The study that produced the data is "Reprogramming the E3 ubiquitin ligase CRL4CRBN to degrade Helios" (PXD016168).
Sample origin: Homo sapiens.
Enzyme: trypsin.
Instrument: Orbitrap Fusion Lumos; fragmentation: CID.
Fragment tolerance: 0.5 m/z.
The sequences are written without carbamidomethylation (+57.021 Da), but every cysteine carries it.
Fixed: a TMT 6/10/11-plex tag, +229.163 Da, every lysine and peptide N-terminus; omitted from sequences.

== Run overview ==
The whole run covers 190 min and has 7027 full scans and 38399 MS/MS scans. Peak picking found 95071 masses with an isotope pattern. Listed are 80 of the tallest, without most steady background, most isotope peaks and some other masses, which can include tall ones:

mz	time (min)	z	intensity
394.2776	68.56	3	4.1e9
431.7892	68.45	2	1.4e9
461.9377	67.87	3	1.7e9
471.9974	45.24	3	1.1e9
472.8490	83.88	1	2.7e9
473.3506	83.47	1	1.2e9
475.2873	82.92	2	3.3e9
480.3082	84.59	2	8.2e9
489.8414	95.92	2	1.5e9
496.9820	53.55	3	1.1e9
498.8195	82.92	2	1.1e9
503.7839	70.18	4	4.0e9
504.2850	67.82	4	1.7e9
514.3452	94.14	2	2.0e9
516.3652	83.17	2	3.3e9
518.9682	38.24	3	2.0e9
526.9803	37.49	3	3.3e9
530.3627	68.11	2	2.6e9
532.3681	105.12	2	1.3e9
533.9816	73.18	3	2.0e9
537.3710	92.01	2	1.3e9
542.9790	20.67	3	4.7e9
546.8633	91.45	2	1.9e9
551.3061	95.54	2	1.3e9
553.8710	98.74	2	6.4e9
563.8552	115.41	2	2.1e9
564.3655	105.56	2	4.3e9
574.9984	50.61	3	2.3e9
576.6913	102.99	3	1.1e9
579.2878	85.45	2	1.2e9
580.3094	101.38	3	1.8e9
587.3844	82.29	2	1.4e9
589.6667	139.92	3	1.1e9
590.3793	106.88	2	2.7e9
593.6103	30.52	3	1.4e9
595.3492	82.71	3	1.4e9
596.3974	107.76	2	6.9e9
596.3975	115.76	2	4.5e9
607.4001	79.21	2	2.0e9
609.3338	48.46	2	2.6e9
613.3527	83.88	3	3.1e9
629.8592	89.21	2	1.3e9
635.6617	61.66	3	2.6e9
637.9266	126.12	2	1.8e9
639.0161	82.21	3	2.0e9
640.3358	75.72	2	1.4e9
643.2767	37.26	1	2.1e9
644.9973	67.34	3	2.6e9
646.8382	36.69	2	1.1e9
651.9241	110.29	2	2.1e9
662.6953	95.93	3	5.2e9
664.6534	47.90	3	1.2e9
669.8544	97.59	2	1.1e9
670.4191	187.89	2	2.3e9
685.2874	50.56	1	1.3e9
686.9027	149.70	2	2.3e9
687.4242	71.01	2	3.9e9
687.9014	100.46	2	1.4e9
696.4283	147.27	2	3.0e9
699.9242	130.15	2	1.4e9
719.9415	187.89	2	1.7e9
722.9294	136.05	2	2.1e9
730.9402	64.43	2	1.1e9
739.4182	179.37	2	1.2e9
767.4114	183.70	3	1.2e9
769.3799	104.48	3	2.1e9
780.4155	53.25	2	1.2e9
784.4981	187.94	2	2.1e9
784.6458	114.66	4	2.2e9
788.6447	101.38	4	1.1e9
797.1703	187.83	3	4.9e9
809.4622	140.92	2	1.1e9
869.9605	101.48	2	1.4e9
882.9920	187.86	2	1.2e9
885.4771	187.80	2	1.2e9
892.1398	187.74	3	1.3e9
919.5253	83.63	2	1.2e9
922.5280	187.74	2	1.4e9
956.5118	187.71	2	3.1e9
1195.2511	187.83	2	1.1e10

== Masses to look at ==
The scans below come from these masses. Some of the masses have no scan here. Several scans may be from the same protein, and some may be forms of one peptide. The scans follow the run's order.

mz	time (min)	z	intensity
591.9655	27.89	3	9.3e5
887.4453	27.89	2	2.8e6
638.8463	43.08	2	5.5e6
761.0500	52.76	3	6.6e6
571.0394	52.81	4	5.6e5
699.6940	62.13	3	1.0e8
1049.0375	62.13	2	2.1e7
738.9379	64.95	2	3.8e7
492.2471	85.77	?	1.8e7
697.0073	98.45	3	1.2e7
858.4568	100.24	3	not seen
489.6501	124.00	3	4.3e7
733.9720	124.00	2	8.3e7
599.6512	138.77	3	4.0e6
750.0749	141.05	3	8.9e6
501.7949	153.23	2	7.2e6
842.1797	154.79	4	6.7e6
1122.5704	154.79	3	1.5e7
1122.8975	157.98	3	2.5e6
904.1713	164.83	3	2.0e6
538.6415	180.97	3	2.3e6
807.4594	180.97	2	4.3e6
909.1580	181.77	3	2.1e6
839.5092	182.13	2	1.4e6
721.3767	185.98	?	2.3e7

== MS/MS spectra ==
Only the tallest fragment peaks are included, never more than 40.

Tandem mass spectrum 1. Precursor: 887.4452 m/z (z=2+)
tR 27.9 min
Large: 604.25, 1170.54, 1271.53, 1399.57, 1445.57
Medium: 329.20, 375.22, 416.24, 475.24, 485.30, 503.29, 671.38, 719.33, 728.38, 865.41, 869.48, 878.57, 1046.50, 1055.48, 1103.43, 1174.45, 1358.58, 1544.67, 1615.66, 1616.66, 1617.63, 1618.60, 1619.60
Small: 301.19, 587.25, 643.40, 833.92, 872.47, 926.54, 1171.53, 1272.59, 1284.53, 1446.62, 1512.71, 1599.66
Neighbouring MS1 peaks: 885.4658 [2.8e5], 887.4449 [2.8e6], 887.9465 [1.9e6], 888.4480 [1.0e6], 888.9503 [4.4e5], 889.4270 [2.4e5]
Leading candidate: VSSPAGPTEDNDLSR 99%
Source protein: Partner and localizer of BRCA2 (PALB2, Q86YC2)
Peak identities:
ion	m/z
y3 +LSR	375.22
y5 +ND	604.25
y6 +D	719.33
y9 +PTE	1046.50
y10 +G	1103.43
y11 +A	1174.45
y12 +P	1271.53
y13 +S	1358.58
y14 +S	1445.57
b1 +V	329.20
b2 +S	416.24
b3 +S	503.29
b5 +PA	671.38
b6 +G	728.38
b8 +PT	926.54
b9 +E	1055.48
b10 +D	1170.54
b11 +N	1284.53
b12 +D	1399.57
b13 +L	1512.71
b14 +S	1599.66
y5-NH3	587.25
b3-H2O	485.30
a1	301.19
a3	475.24
a5	643.40
parent-H2O 2+	878.57
b10 M+1	1171.53
y12 M+1	1272.59
y14 M+1	1446.62

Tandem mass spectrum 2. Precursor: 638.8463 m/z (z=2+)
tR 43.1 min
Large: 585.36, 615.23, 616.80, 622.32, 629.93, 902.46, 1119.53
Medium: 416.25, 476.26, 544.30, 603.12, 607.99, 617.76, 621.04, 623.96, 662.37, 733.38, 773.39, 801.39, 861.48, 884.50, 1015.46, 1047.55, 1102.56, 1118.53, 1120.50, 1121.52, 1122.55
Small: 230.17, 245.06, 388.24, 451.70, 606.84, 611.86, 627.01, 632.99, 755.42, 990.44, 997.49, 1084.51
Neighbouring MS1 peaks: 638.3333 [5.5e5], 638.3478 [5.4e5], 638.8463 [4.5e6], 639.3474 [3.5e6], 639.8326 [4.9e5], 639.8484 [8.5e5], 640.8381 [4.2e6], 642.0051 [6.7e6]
Leading candidate: GEQAWTLSR 99%
Source protein: Protein zyg-11 homolog B (ZYG11B, Q9C0D3)
Peak identities:
ion	m/z
y4	476.26
y5 +W	662.37
y6 +A	733.38
y7 +Q	861.48
y8 +E	990.44
b2 +GE	416.25
b3 +Q	544.30
b4 +A	615.23
b5 +W	801.39
b6 +T	902.46
b6 2+	451.70
b7 +L	1015.46
b8 +S	1102.56
y2-NH3	245.06
b6-H2O	884.50
b7-H2O	997.49
b8-H2O	1084.51
a2	388.24
a5	773.39
parent-H2O 2+	629.93

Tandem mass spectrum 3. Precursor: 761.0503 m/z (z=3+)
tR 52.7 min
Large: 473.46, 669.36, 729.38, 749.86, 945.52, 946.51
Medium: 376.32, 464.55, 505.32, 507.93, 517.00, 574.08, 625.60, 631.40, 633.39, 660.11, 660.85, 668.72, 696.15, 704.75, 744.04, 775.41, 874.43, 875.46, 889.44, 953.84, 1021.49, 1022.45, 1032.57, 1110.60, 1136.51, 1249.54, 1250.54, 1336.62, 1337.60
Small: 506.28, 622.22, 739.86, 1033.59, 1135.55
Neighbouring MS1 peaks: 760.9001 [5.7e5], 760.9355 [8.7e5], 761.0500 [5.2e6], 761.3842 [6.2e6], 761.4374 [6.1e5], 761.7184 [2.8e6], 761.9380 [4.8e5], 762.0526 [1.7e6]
Leading candidate: ADTEEVFNNSPTNQEK 99%
Source protein: Probable methyltransferase-like protein 25 (METTL25, Q8N6Q8)
Peak identities:
ion	m/z
y1 +K	376.32
y2 +E	505.32
y3 +Q	633.39
y6 +PTN	945.52
y6 2+	473.46
y7 +S	1032.57
y7 2+	517.00
y8 2+ +N	574.08
y10 2+ +FN	704.75
b5	775.41
b6 +V	874.43
b7 +F	1021.49
b8 +N	1135.55
b9 +N	1249.54
b9 2+	625.60
b10 +S	1336.62
b10 2+	668.72
b15 2+	953.84
y4-H2O	729.38
y2 M+1	506.28
b6 M+1	875.46
y6 M+1	946.51
y7 M+1	1033.59

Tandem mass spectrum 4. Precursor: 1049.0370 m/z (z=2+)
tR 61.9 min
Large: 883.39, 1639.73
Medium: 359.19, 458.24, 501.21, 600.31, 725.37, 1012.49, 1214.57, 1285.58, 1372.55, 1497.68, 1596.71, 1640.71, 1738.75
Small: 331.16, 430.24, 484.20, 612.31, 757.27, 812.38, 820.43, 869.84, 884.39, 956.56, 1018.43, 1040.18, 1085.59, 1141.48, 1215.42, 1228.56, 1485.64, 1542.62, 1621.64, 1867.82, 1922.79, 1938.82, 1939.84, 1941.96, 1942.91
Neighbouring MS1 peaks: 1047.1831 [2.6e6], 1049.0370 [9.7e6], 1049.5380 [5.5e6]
Leading candidate: EVPGLSGSEEPGEVPQTR 99%
Source protein: Protein unc-13 homolog D (UNC13D, Q70J99)
Peak identities:
ion	m/z
y4	501.21
y5 +V	600.31
y8 +PGE	883.39
y9 +E	1012.49
y10 +E	1141.48
y11 +S	1228.56
y12 +G	1285.58
y13 +S	1372.55
y14 +L	1485.64
y15 +G	1542.62
y16 +P	1639.73
y16 2+	820.43
y17 +V	1738.75
y17 2+	869.84
b1 +E	359.19
b2 +V	458.24
b4 +PG	612.31
b5 +L	725.37
b6 +S	812.38
b8 +GS	956.56
b9 +E	1085.59
b10 +E	1214.57
b13 +PGE	1497.68
b14 +V	1596.71
b17 +PQT	1922.79
y4-NH3	484.20
y16-H2O	1621.64
a1	331.16
a2	430.24
parent-H2O 2+	1040.18
y8 M+1	884.39
b10 M+1	1215.42
y16 M+1	1640.71

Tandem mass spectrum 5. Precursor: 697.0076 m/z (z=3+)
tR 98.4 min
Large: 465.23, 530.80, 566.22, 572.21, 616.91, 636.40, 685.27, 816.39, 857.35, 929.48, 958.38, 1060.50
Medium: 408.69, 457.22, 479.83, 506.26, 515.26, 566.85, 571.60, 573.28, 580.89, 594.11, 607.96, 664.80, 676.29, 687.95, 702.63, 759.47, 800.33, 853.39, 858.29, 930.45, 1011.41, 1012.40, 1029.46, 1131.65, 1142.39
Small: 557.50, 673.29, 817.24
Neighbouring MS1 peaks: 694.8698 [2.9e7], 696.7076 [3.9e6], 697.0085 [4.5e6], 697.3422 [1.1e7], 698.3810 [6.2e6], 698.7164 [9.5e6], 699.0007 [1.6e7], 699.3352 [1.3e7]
Leading candidate: EITENLMATGDLDQD(-h2o)GR 65% / EITENLMATGDLD(-h2o)QDGR 20%
Source protein: Plastin-2 (LCP1, P13796)
Peak identities, taking the likeliest candidate:
ion	m/z
y4	457.22
y5 +D	572.21
y6 +L	685.27
y7 +D	800.33
y8 +G	857.35
y9 +T	958.38
y9 2+	479.83
y10 +A	1029.46
y10 2+	515.26
y11 2+ +M	580.89
b5	816.39
b5 2+	408.69
b7 +LM	1060.50
b8 +A	1131.65
b8 2+	566.22
b9 2+ +T	616.91
b12 2+ +GDL	759.47
y10-H2O 2+	506.26
b8-H2O 2+	557.50
b9-H2O 2+	607.96
b10-H2O 2+	636.40
b6 or b15 2+	929.48
b5 M+1	817.24
y8 M+1	858.29

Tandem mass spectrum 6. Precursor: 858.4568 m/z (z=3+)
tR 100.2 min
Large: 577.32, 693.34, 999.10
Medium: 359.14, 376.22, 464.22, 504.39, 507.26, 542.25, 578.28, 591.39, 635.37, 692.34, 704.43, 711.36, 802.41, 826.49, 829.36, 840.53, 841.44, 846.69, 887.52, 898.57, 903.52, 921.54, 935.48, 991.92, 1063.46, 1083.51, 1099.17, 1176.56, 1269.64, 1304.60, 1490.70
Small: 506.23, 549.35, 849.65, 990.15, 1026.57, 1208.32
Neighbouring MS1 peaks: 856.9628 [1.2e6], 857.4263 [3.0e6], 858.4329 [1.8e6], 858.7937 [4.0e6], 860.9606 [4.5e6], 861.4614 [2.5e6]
Leading candidate: FSLPGATCLQGEGQGHLSQK 99%
Source protein: Gasdermin-D (GSDMD, P57764)
Peak identities:
ion	m/z
y1 +K	376.22
y2 +Q	504.39
y3 +S	591.39
y4 +L	704.43
y5 +H	841.44
y6 +G	898.57
y7 +Q	1026.57
y8 +G	1083.51
y8 2+	542.25
y10 +GE	1269.64
y10 2+	635.37
y17 2+	999.10
y19 2+ +SL	1099.17
b2 +FS	464.22
b3 +L	577.32
b6 +PGA	802.41
b7 +T	903.52
b8 +C	1063.46
b9 +L	1176.56
b10 +Q	1304.60
b12 +GE	1490.70
b16 2+	935.48
b17 2+ +L	991.92
y1-NH3	359.14
y17-H2O 2+	990.15
b14-H2O 2+	829.36
a3	549.35
b3 M+1	578.28

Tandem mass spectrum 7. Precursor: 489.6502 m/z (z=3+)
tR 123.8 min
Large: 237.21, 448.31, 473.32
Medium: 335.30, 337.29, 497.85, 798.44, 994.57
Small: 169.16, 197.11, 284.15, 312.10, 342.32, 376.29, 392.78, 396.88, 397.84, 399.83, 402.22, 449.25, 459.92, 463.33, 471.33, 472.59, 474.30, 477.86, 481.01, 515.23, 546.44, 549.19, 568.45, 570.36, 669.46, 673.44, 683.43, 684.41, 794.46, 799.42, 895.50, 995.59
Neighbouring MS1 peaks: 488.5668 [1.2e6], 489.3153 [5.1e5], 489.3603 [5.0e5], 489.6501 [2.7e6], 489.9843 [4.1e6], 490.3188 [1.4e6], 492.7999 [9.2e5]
Leading candidate: LQVLDPVPK 99%
Source protein: CD48 antigen (CD48, P09326)
Peak identities:
ion	m/z
y1 +K	376.29
y2 +P	473.32
y2 2+	237.21
y4 +PV	669.46
y4 2+	335.30
y5 2+ +D	392.78
b2 +LQ	471.33
b3 +V	570.36
b4 +L	683.43
b4 2+	342.32
b5 +D	798.44
b5 2+	399.83
b6 +P	895.50
b6 2+	448.31
b7 +V	994.57
b7 2+	497.85
y2 M+1	474.30
b4 M+1	684.41
b5 M+1	799.42
b7 M+1	995.59

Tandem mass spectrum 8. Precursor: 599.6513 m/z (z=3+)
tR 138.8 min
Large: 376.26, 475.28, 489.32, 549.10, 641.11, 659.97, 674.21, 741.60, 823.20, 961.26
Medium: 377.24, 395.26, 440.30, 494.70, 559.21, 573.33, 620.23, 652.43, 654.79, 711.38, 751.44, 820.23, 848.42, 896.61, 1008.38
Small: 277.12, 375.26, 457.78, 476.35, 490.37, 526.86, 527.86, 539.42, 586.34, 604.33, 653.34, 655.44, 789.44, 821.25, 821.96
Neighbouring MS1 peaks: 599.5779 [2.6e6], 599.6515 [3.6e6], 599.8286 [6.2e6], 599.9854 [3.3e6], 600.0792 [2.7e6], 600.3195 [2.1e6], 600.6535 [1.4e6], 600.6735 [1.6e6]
Leading candidate: WGFPMCHYLK 99%
Source protein: Probable methyltransferase-like protein 25 (METTL25, Q8N6Q8)
Peak identities:
ion	m/z
y1 +K	376.26
y2 +L	489.32
y3 +Y	652.43
y4 +H	789.44
y4 2+	395.26
y5 2+ +C	475.28
b3 +WGF	620.23
b5 +PM	848.42
b6 +C	1008.38
b7 2+ +H	573.33
b8 2+ +Y	654.79
b9 2+ +L	711.38
y1 M+1	377.24
y2 M+1	490.37
y3 M+1	653.34

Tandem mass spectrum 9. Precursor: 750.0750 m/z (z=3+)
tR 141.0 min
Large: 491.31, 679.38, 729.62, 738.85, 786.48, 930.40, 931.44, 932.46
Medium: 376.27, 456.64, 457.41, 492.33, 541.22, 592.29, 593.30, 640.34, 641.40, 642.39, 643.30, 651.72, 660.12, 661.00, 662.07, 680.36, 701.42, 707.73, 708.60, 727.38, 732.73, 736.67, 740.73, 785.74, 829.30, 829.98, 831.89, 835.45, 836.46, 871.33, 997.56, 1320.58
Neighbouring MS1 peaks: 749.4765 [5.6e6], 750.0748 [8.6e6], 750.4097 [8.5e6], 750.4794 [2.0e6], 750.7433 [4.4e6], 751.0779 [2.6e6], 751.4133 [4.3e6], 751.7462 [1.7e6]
Leading candidate: SPGQMTVPLCIGVSTDK 90%
Source protein: Holliday junction recognition protein (HJURP, Q8NCD3)
Peak identities:
ion	m/z
y1 +K	376.27
y2 +D	491.31
y3 +T	592.29
y4 +S	679.38
y6 +GV	835.45
y10 2+	660.12
b7	930.40
b11 2+	707.73
b13 2+ +GV	785.74
b14 2+ +S	829.30
y2 M+1	492.33
y3 M+1	593.30
y4 M+1	680.36

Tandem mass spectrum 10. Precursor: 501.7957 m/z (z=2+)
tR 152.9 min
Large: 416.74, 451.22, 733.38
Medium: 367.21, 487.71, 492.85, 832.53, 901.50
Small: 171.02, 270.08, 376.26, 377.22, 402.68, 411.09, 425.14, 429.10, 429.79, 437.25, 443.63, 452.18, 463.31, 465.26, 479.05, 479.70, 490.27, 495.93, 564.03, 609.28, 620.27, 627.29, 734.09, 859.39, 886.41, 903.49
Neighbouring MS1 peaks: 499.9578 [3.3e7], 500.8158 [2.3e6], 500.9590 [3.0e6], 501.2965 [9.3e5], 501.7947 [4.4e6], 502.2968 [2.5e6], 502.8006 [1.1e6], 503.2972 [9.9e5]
Leading candidate: unassigned

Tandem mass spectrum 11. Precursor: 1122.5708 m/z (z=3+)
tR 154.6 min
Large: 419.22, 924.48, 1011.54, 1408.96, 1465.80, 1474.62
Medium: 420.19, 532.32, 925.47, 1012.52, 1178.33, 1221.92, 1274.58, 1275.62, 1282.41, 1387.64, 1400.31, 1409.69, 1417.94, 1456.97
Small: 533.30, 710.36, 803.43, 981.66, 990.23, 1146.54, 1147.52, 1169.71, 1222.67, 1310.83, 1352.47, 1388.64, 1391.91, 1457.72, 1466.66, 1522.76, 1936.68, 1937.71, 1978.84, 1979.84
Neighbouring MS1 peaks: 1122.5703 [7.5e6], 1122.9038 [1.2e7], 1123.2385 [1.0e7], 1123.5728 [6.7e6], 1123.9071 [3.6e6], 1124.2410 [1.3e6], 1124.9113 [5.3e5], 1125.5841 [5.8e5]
Leading candidate: PGPTQTLSPNGENNNDIIQDNNGTIIPFR 90%
Source protein: Microtubule-associated protein RP/EB family member 2 (MAPRE2, Q15555)
Peak identities:
ion	m/z
y3 +PFR	419.22
y4 +I	532.32
y7 +GTI	803.43
y10 +DNN	1146.54
y11 +Q	1274.58
y12 +I	1387.64
y21 2+	1178.33
y22 2+ +S	1221.92
b5	710.36
b7 +TL	924.48
b8 +S	1011.54
b10 +PN	1222.67
b13 +GEN	1522.76
b17	1978.84
b17 2+	990.23
b22 2+	1282.41
b23 2+ +G	1310.83
b25 2+ +TI	1417.94
b26 2+ +I	1474.62
b25-H2O 2+	1408.96
y3 M+1	420.19
y4 M+1	533.30
b7 M+1	925.47
b8 M+1	1012.52
y10 M+1	1147.52
y11 M+1	1275.62
y12 M+1	1388.64
b17 M+1	1979.84

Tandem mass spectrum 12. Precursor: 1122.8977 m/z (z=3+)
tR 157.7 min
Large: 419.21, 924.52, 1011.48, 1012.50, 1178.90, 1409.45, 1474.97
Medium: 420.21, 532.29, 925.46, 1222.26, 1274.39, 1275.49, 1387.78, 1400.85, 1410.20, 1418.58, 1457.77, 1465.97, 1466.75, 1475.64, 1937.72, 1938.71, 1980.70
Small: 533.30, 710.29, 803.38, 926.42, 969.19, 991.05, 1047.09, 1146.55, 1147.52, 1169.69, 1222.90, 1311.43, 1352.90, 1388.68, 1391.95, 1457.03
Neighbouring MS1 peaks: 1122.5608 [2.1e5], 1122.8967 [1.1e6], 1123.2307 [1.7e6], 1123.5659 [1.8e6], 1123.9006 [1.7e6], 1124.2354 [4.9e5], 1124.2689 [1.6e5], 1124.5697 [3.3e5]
Leading candidate: PGPTQTLSPN(deam)GENNNDIIQDNNGTIIPFR 35% / PGPTQTLSPNGENNNDIIQDNN(deam)GTIIPFR 15% / PGPTQTLSPNGENNN(deam)DIIQDNNGTIIPFR 10% / PGPTQTLSPNGEN(deam)NNDIIQDNNGTIIPFR 10%
Source protein: Microtubule-associated protein RP/EB family member 2 (MAPRE2, Q15555), if the peptide is right
Peak identities, taking the likeliest candidate:
ion	m/z
y3 +PFR	419.21
y4 +I	532.29
y7 +GTI	803.38
y10 +DNN	1146.55
y11 +Q	1274.39
y12 +I	1387.78
y21 2+	1178.90
y22 2+ +S	1222.26
b5	710.29
b7 +TL	924.52
b8 +S	1011.48
b18 2+	1047.09
b23 2+	1311.43
b25 2+ +TI	1418.58
b26 2+ +I	1474.97
y21-H2O 2+	1169.69
b24-H2O 2+	1352.90
b26-H2O 2+	1465.97
b25-H2O 2+ or b12	1409.45
y3 M+1	420.21
y4 M+1	533.30
b7 M+1	925.46
b8 M+1	1012.50
y11 M+1	1275.49
y12 M+1	1388.68

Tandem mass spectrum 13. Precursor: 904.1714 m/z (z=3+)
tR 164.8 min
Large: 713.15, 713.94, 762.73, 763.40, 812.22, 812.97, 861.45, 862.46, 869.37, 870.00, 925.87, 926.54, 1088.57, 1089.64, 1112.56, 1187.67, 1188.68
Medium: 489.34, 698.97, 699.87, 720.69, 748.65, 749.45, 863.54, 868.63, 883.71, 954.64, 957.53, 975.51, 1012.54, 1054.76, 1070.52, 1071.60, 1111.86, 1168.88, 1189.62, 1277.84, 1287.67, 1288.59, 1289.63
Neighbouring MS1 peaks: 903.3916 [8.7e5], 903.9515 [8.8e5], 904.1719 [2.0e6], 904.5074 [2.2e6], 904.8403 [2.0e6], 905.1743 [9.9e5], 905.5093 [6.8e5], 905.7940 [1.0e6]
Leading candidate: LALNSASAIGCHVVNIGAEDLK 90%
Source protein: Plastin-2 (LCP1, P13796)
Peak identities:
ion	m/z
y2 +LK	489.34
y6	861.45
y8 +NI	1088.57
y9 +V	1187.67
b8	957.53
b9 +I	1070.52
b11 +GC	1287.67
b12 2+ +H	713.15
b13 2+ +V	762.73
b14 2+ +V	812.22
b16 2+ +NI	925.87
b20 2+	1111.86
b15 2+ or b7-NH3	869.37
y6 M+1	862.46
b11 M+1	1288.59

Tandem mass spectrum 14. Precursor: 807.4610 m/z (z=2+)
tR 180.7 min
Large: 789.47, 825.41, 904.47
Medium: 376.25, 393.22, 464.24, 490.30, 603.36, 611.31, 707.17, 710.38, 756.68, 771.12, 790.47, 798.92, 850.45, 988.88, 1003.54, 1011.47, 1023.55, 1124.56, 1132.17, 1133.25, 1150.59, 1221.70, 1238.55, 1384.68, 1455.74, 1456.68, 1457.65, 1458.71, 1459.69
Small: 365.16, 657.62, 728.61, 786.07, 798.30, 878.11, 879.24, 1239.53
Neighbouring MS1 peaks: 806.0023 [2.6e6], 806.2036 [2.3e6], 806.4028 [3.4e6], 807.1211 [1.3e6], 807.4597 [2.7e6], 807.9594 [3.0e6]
Leading candidate: YAFVN(deam)WINK 99%
Source protein: Plastin-2 (LCP1, P13796) (or a close relative)
Peak identities:
ion	m/z
y1 +K	376.25
y2 +N	490.30
y3 +I	603.36
y4 +W	789.47
y5 +N(deam)	904.47
y6 +V	1003.54
y7 +F	1150.59
y8 +A	1221.70
b1 +Y	393.22
b2 +A	464.24
b3 +F	611.31
b4 +V	710.38
b5 +N(deam)	825.41
b6 +W	1011.47
b7 +I	1124.56
b8 +N	1238.55
a1	365.16
parent-H2O 2+	798.30
y4 M+1	790.47
b8 M+1	1239.53

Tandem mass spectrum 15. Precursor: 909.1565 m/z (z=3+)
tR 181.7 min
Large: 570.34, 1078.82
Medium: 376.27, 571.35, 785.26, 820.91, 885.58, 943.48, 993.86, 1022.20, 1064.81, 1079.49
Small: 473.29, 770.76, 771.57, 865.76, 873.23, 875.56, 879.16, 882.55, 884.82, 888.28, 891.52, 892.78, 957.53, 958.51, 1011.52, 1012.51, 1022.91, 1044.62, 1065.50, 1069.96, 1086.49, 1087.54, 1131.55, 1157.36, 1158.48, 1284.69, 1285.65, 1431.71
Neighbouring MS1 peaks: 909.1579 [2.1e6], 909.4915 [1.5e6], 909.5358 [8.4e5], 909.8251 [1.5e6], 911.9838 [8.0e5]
Leading candidate: IALQNLEICFHAEGCGLPPK 99%
Source protein: Protein unc-13 homolog D (UNC13D, Q70J99)
Peak identities:
ion	m/z
y1 +K	376.27
y2 +P	473.29
y3 +P	570.34
y7	957.53
y8 +E	1086.49
b6	882.55
b7 +E	1011.52
b9 +IC	1284.69
b10 +F	1431.71
b11 2+ +H	785.26
b12 2+ +A	820.91
b13 2+ +E	884.82
b15 2+ +GC	993.86
b16 2+ +G	1022.20
b17 2+ +L	1078.82
y3 M+1	571.35
y7 M+1	958.51
b7 M+1	1012.51

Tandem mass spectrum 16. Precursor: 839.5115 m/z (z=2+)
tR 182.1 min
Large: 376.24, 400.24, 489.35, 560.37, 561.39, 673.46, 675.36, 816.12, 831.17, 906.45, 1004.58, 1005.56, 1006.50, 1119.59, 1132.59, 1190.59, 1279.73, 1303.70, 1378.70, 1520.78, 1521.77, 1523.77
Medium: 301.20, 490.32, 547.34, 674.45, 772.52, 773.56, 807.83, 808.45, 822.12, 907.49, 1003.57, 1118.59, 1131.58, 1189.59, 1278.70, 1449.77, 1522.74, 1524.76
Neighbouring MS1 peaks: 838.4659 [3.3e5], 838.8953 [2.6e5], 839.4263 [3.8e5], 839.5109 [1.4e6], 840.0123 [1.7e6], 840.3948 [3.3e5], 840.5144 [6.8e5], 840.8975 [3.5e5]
Leading candidate: AVFQCAVLALK 99%
Source protein: Importin-13 (IPO13, O94829)
Peak identities:
ion	m/z
y1 +K	376.24
y2 +L	489.35
y3 +A	560.37
y4 +L	673.46
y5 +V	772.52
y7 +CA	1003.57
y8 +Q	1131.58
y9 +F	1278.70
b1 +A	301.20
b2 +V	400.24
b3 +F	547.34
b4 +Q	675.36
b6 +CA	906.45
b7 +V	1005.56
b8 +L	1118.59
b9 +A	1189.59
y4 M+1	674.45

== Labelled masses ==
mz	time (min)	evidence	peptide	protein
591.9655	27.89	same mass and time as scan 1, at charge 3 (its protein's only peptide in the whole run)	VSSPAGPTEDNDLSR	PALB2 (rests on one peptide)
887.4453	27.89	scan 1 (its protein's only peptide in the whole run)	VSSPAGPTEDNDLSR	PALB2 (rests on one peptide)
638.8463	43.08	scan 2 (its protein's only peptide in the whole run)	GEQAWTLSR	ZYG11B (rests on one peptide)
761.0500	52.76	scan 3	ADTEEVFNNSPTNQEK	METTL25
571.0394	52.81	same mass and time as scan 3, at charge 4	ADTEEVFNNSPTNQEK	METTL25
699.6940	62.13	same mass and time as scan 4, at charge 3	EVPGLSGSEEPGEVPQTR	UNC13D
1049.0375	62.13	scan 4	EVPGLSGSEEPGEVPQTR	UNC13D
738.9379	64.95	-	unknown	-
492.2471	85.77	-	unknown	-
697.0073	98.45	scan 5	EITENLMATGDLDQD(-h2o)GR (site uncertain)	LCP1
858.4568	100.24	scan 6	FSLPGATCLQGEGQGHLSQK	GSDMD
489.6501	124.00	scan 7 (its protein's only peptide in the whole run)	LQVLDPVPK	CD48 (rests on one peptide)
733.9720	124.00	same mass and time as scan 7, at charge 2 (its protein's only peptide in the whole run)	LQVLDPVPK	CD48 (rests on one peptide)
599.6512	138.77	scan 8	WGFPMCHYLK	METTL25
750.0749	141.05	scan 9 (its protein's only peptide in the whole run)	SPGQMTVPLCIGVSTDK	HJURP (rests on one peptide)
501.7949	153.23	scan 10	unknown	-
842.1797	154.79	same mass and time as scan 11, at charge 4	PGPTQTLSPNGENNNDIIQDNNGTIIPFR	MAPRE2
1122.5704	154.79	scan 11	PGPTQTLSPNGENNNDIIQDNNGTIIPFR	MAPRE2
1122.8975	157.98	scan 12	PGPTQTLSPN(deam)GENNNDIIQDNNGTIIPFR (only a guess)	MAPRE2, if the peptide is right
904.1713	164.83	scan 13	LALNSASAIGCHVVNIGAEDLK	LCP1
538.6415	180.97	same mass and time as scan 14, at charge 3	YAFVN(deam)WINK	LCP1 (or a close relative)
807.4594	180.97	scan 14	YAFVN(deam)WINK	LCP1 (or a close relative)
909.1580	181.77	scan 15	IALQNLEICFHAEGCGLPPK	UNC13D
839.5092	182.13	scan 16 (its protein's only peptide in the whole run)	AVFQCAVLALK	IPO13 (rests on one peptide)
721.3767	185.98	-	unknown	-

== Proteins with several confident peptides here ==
- Scans 3 and 8: 2 peptides of Probable methyltransferase-like protein 25 (METTL25, Q8N6Q8). These scans cover residues 256-271 and 433-442 of its 603 residues.
- Scans 4 and 15: 2 peptides of Protein unc-13 homolog D (UNC13D, Q70J99). These scans cover residues 848-867 and 1024-1041 of its 1090 residues.
- Scans 5, 13 and 14: 3 peptides of Plastin-2 (LCP1, P13796). These scans cover residues 52-68, 124-132 and 196-217 of its 627 residues. 1 of the peptides could also come from a close relative.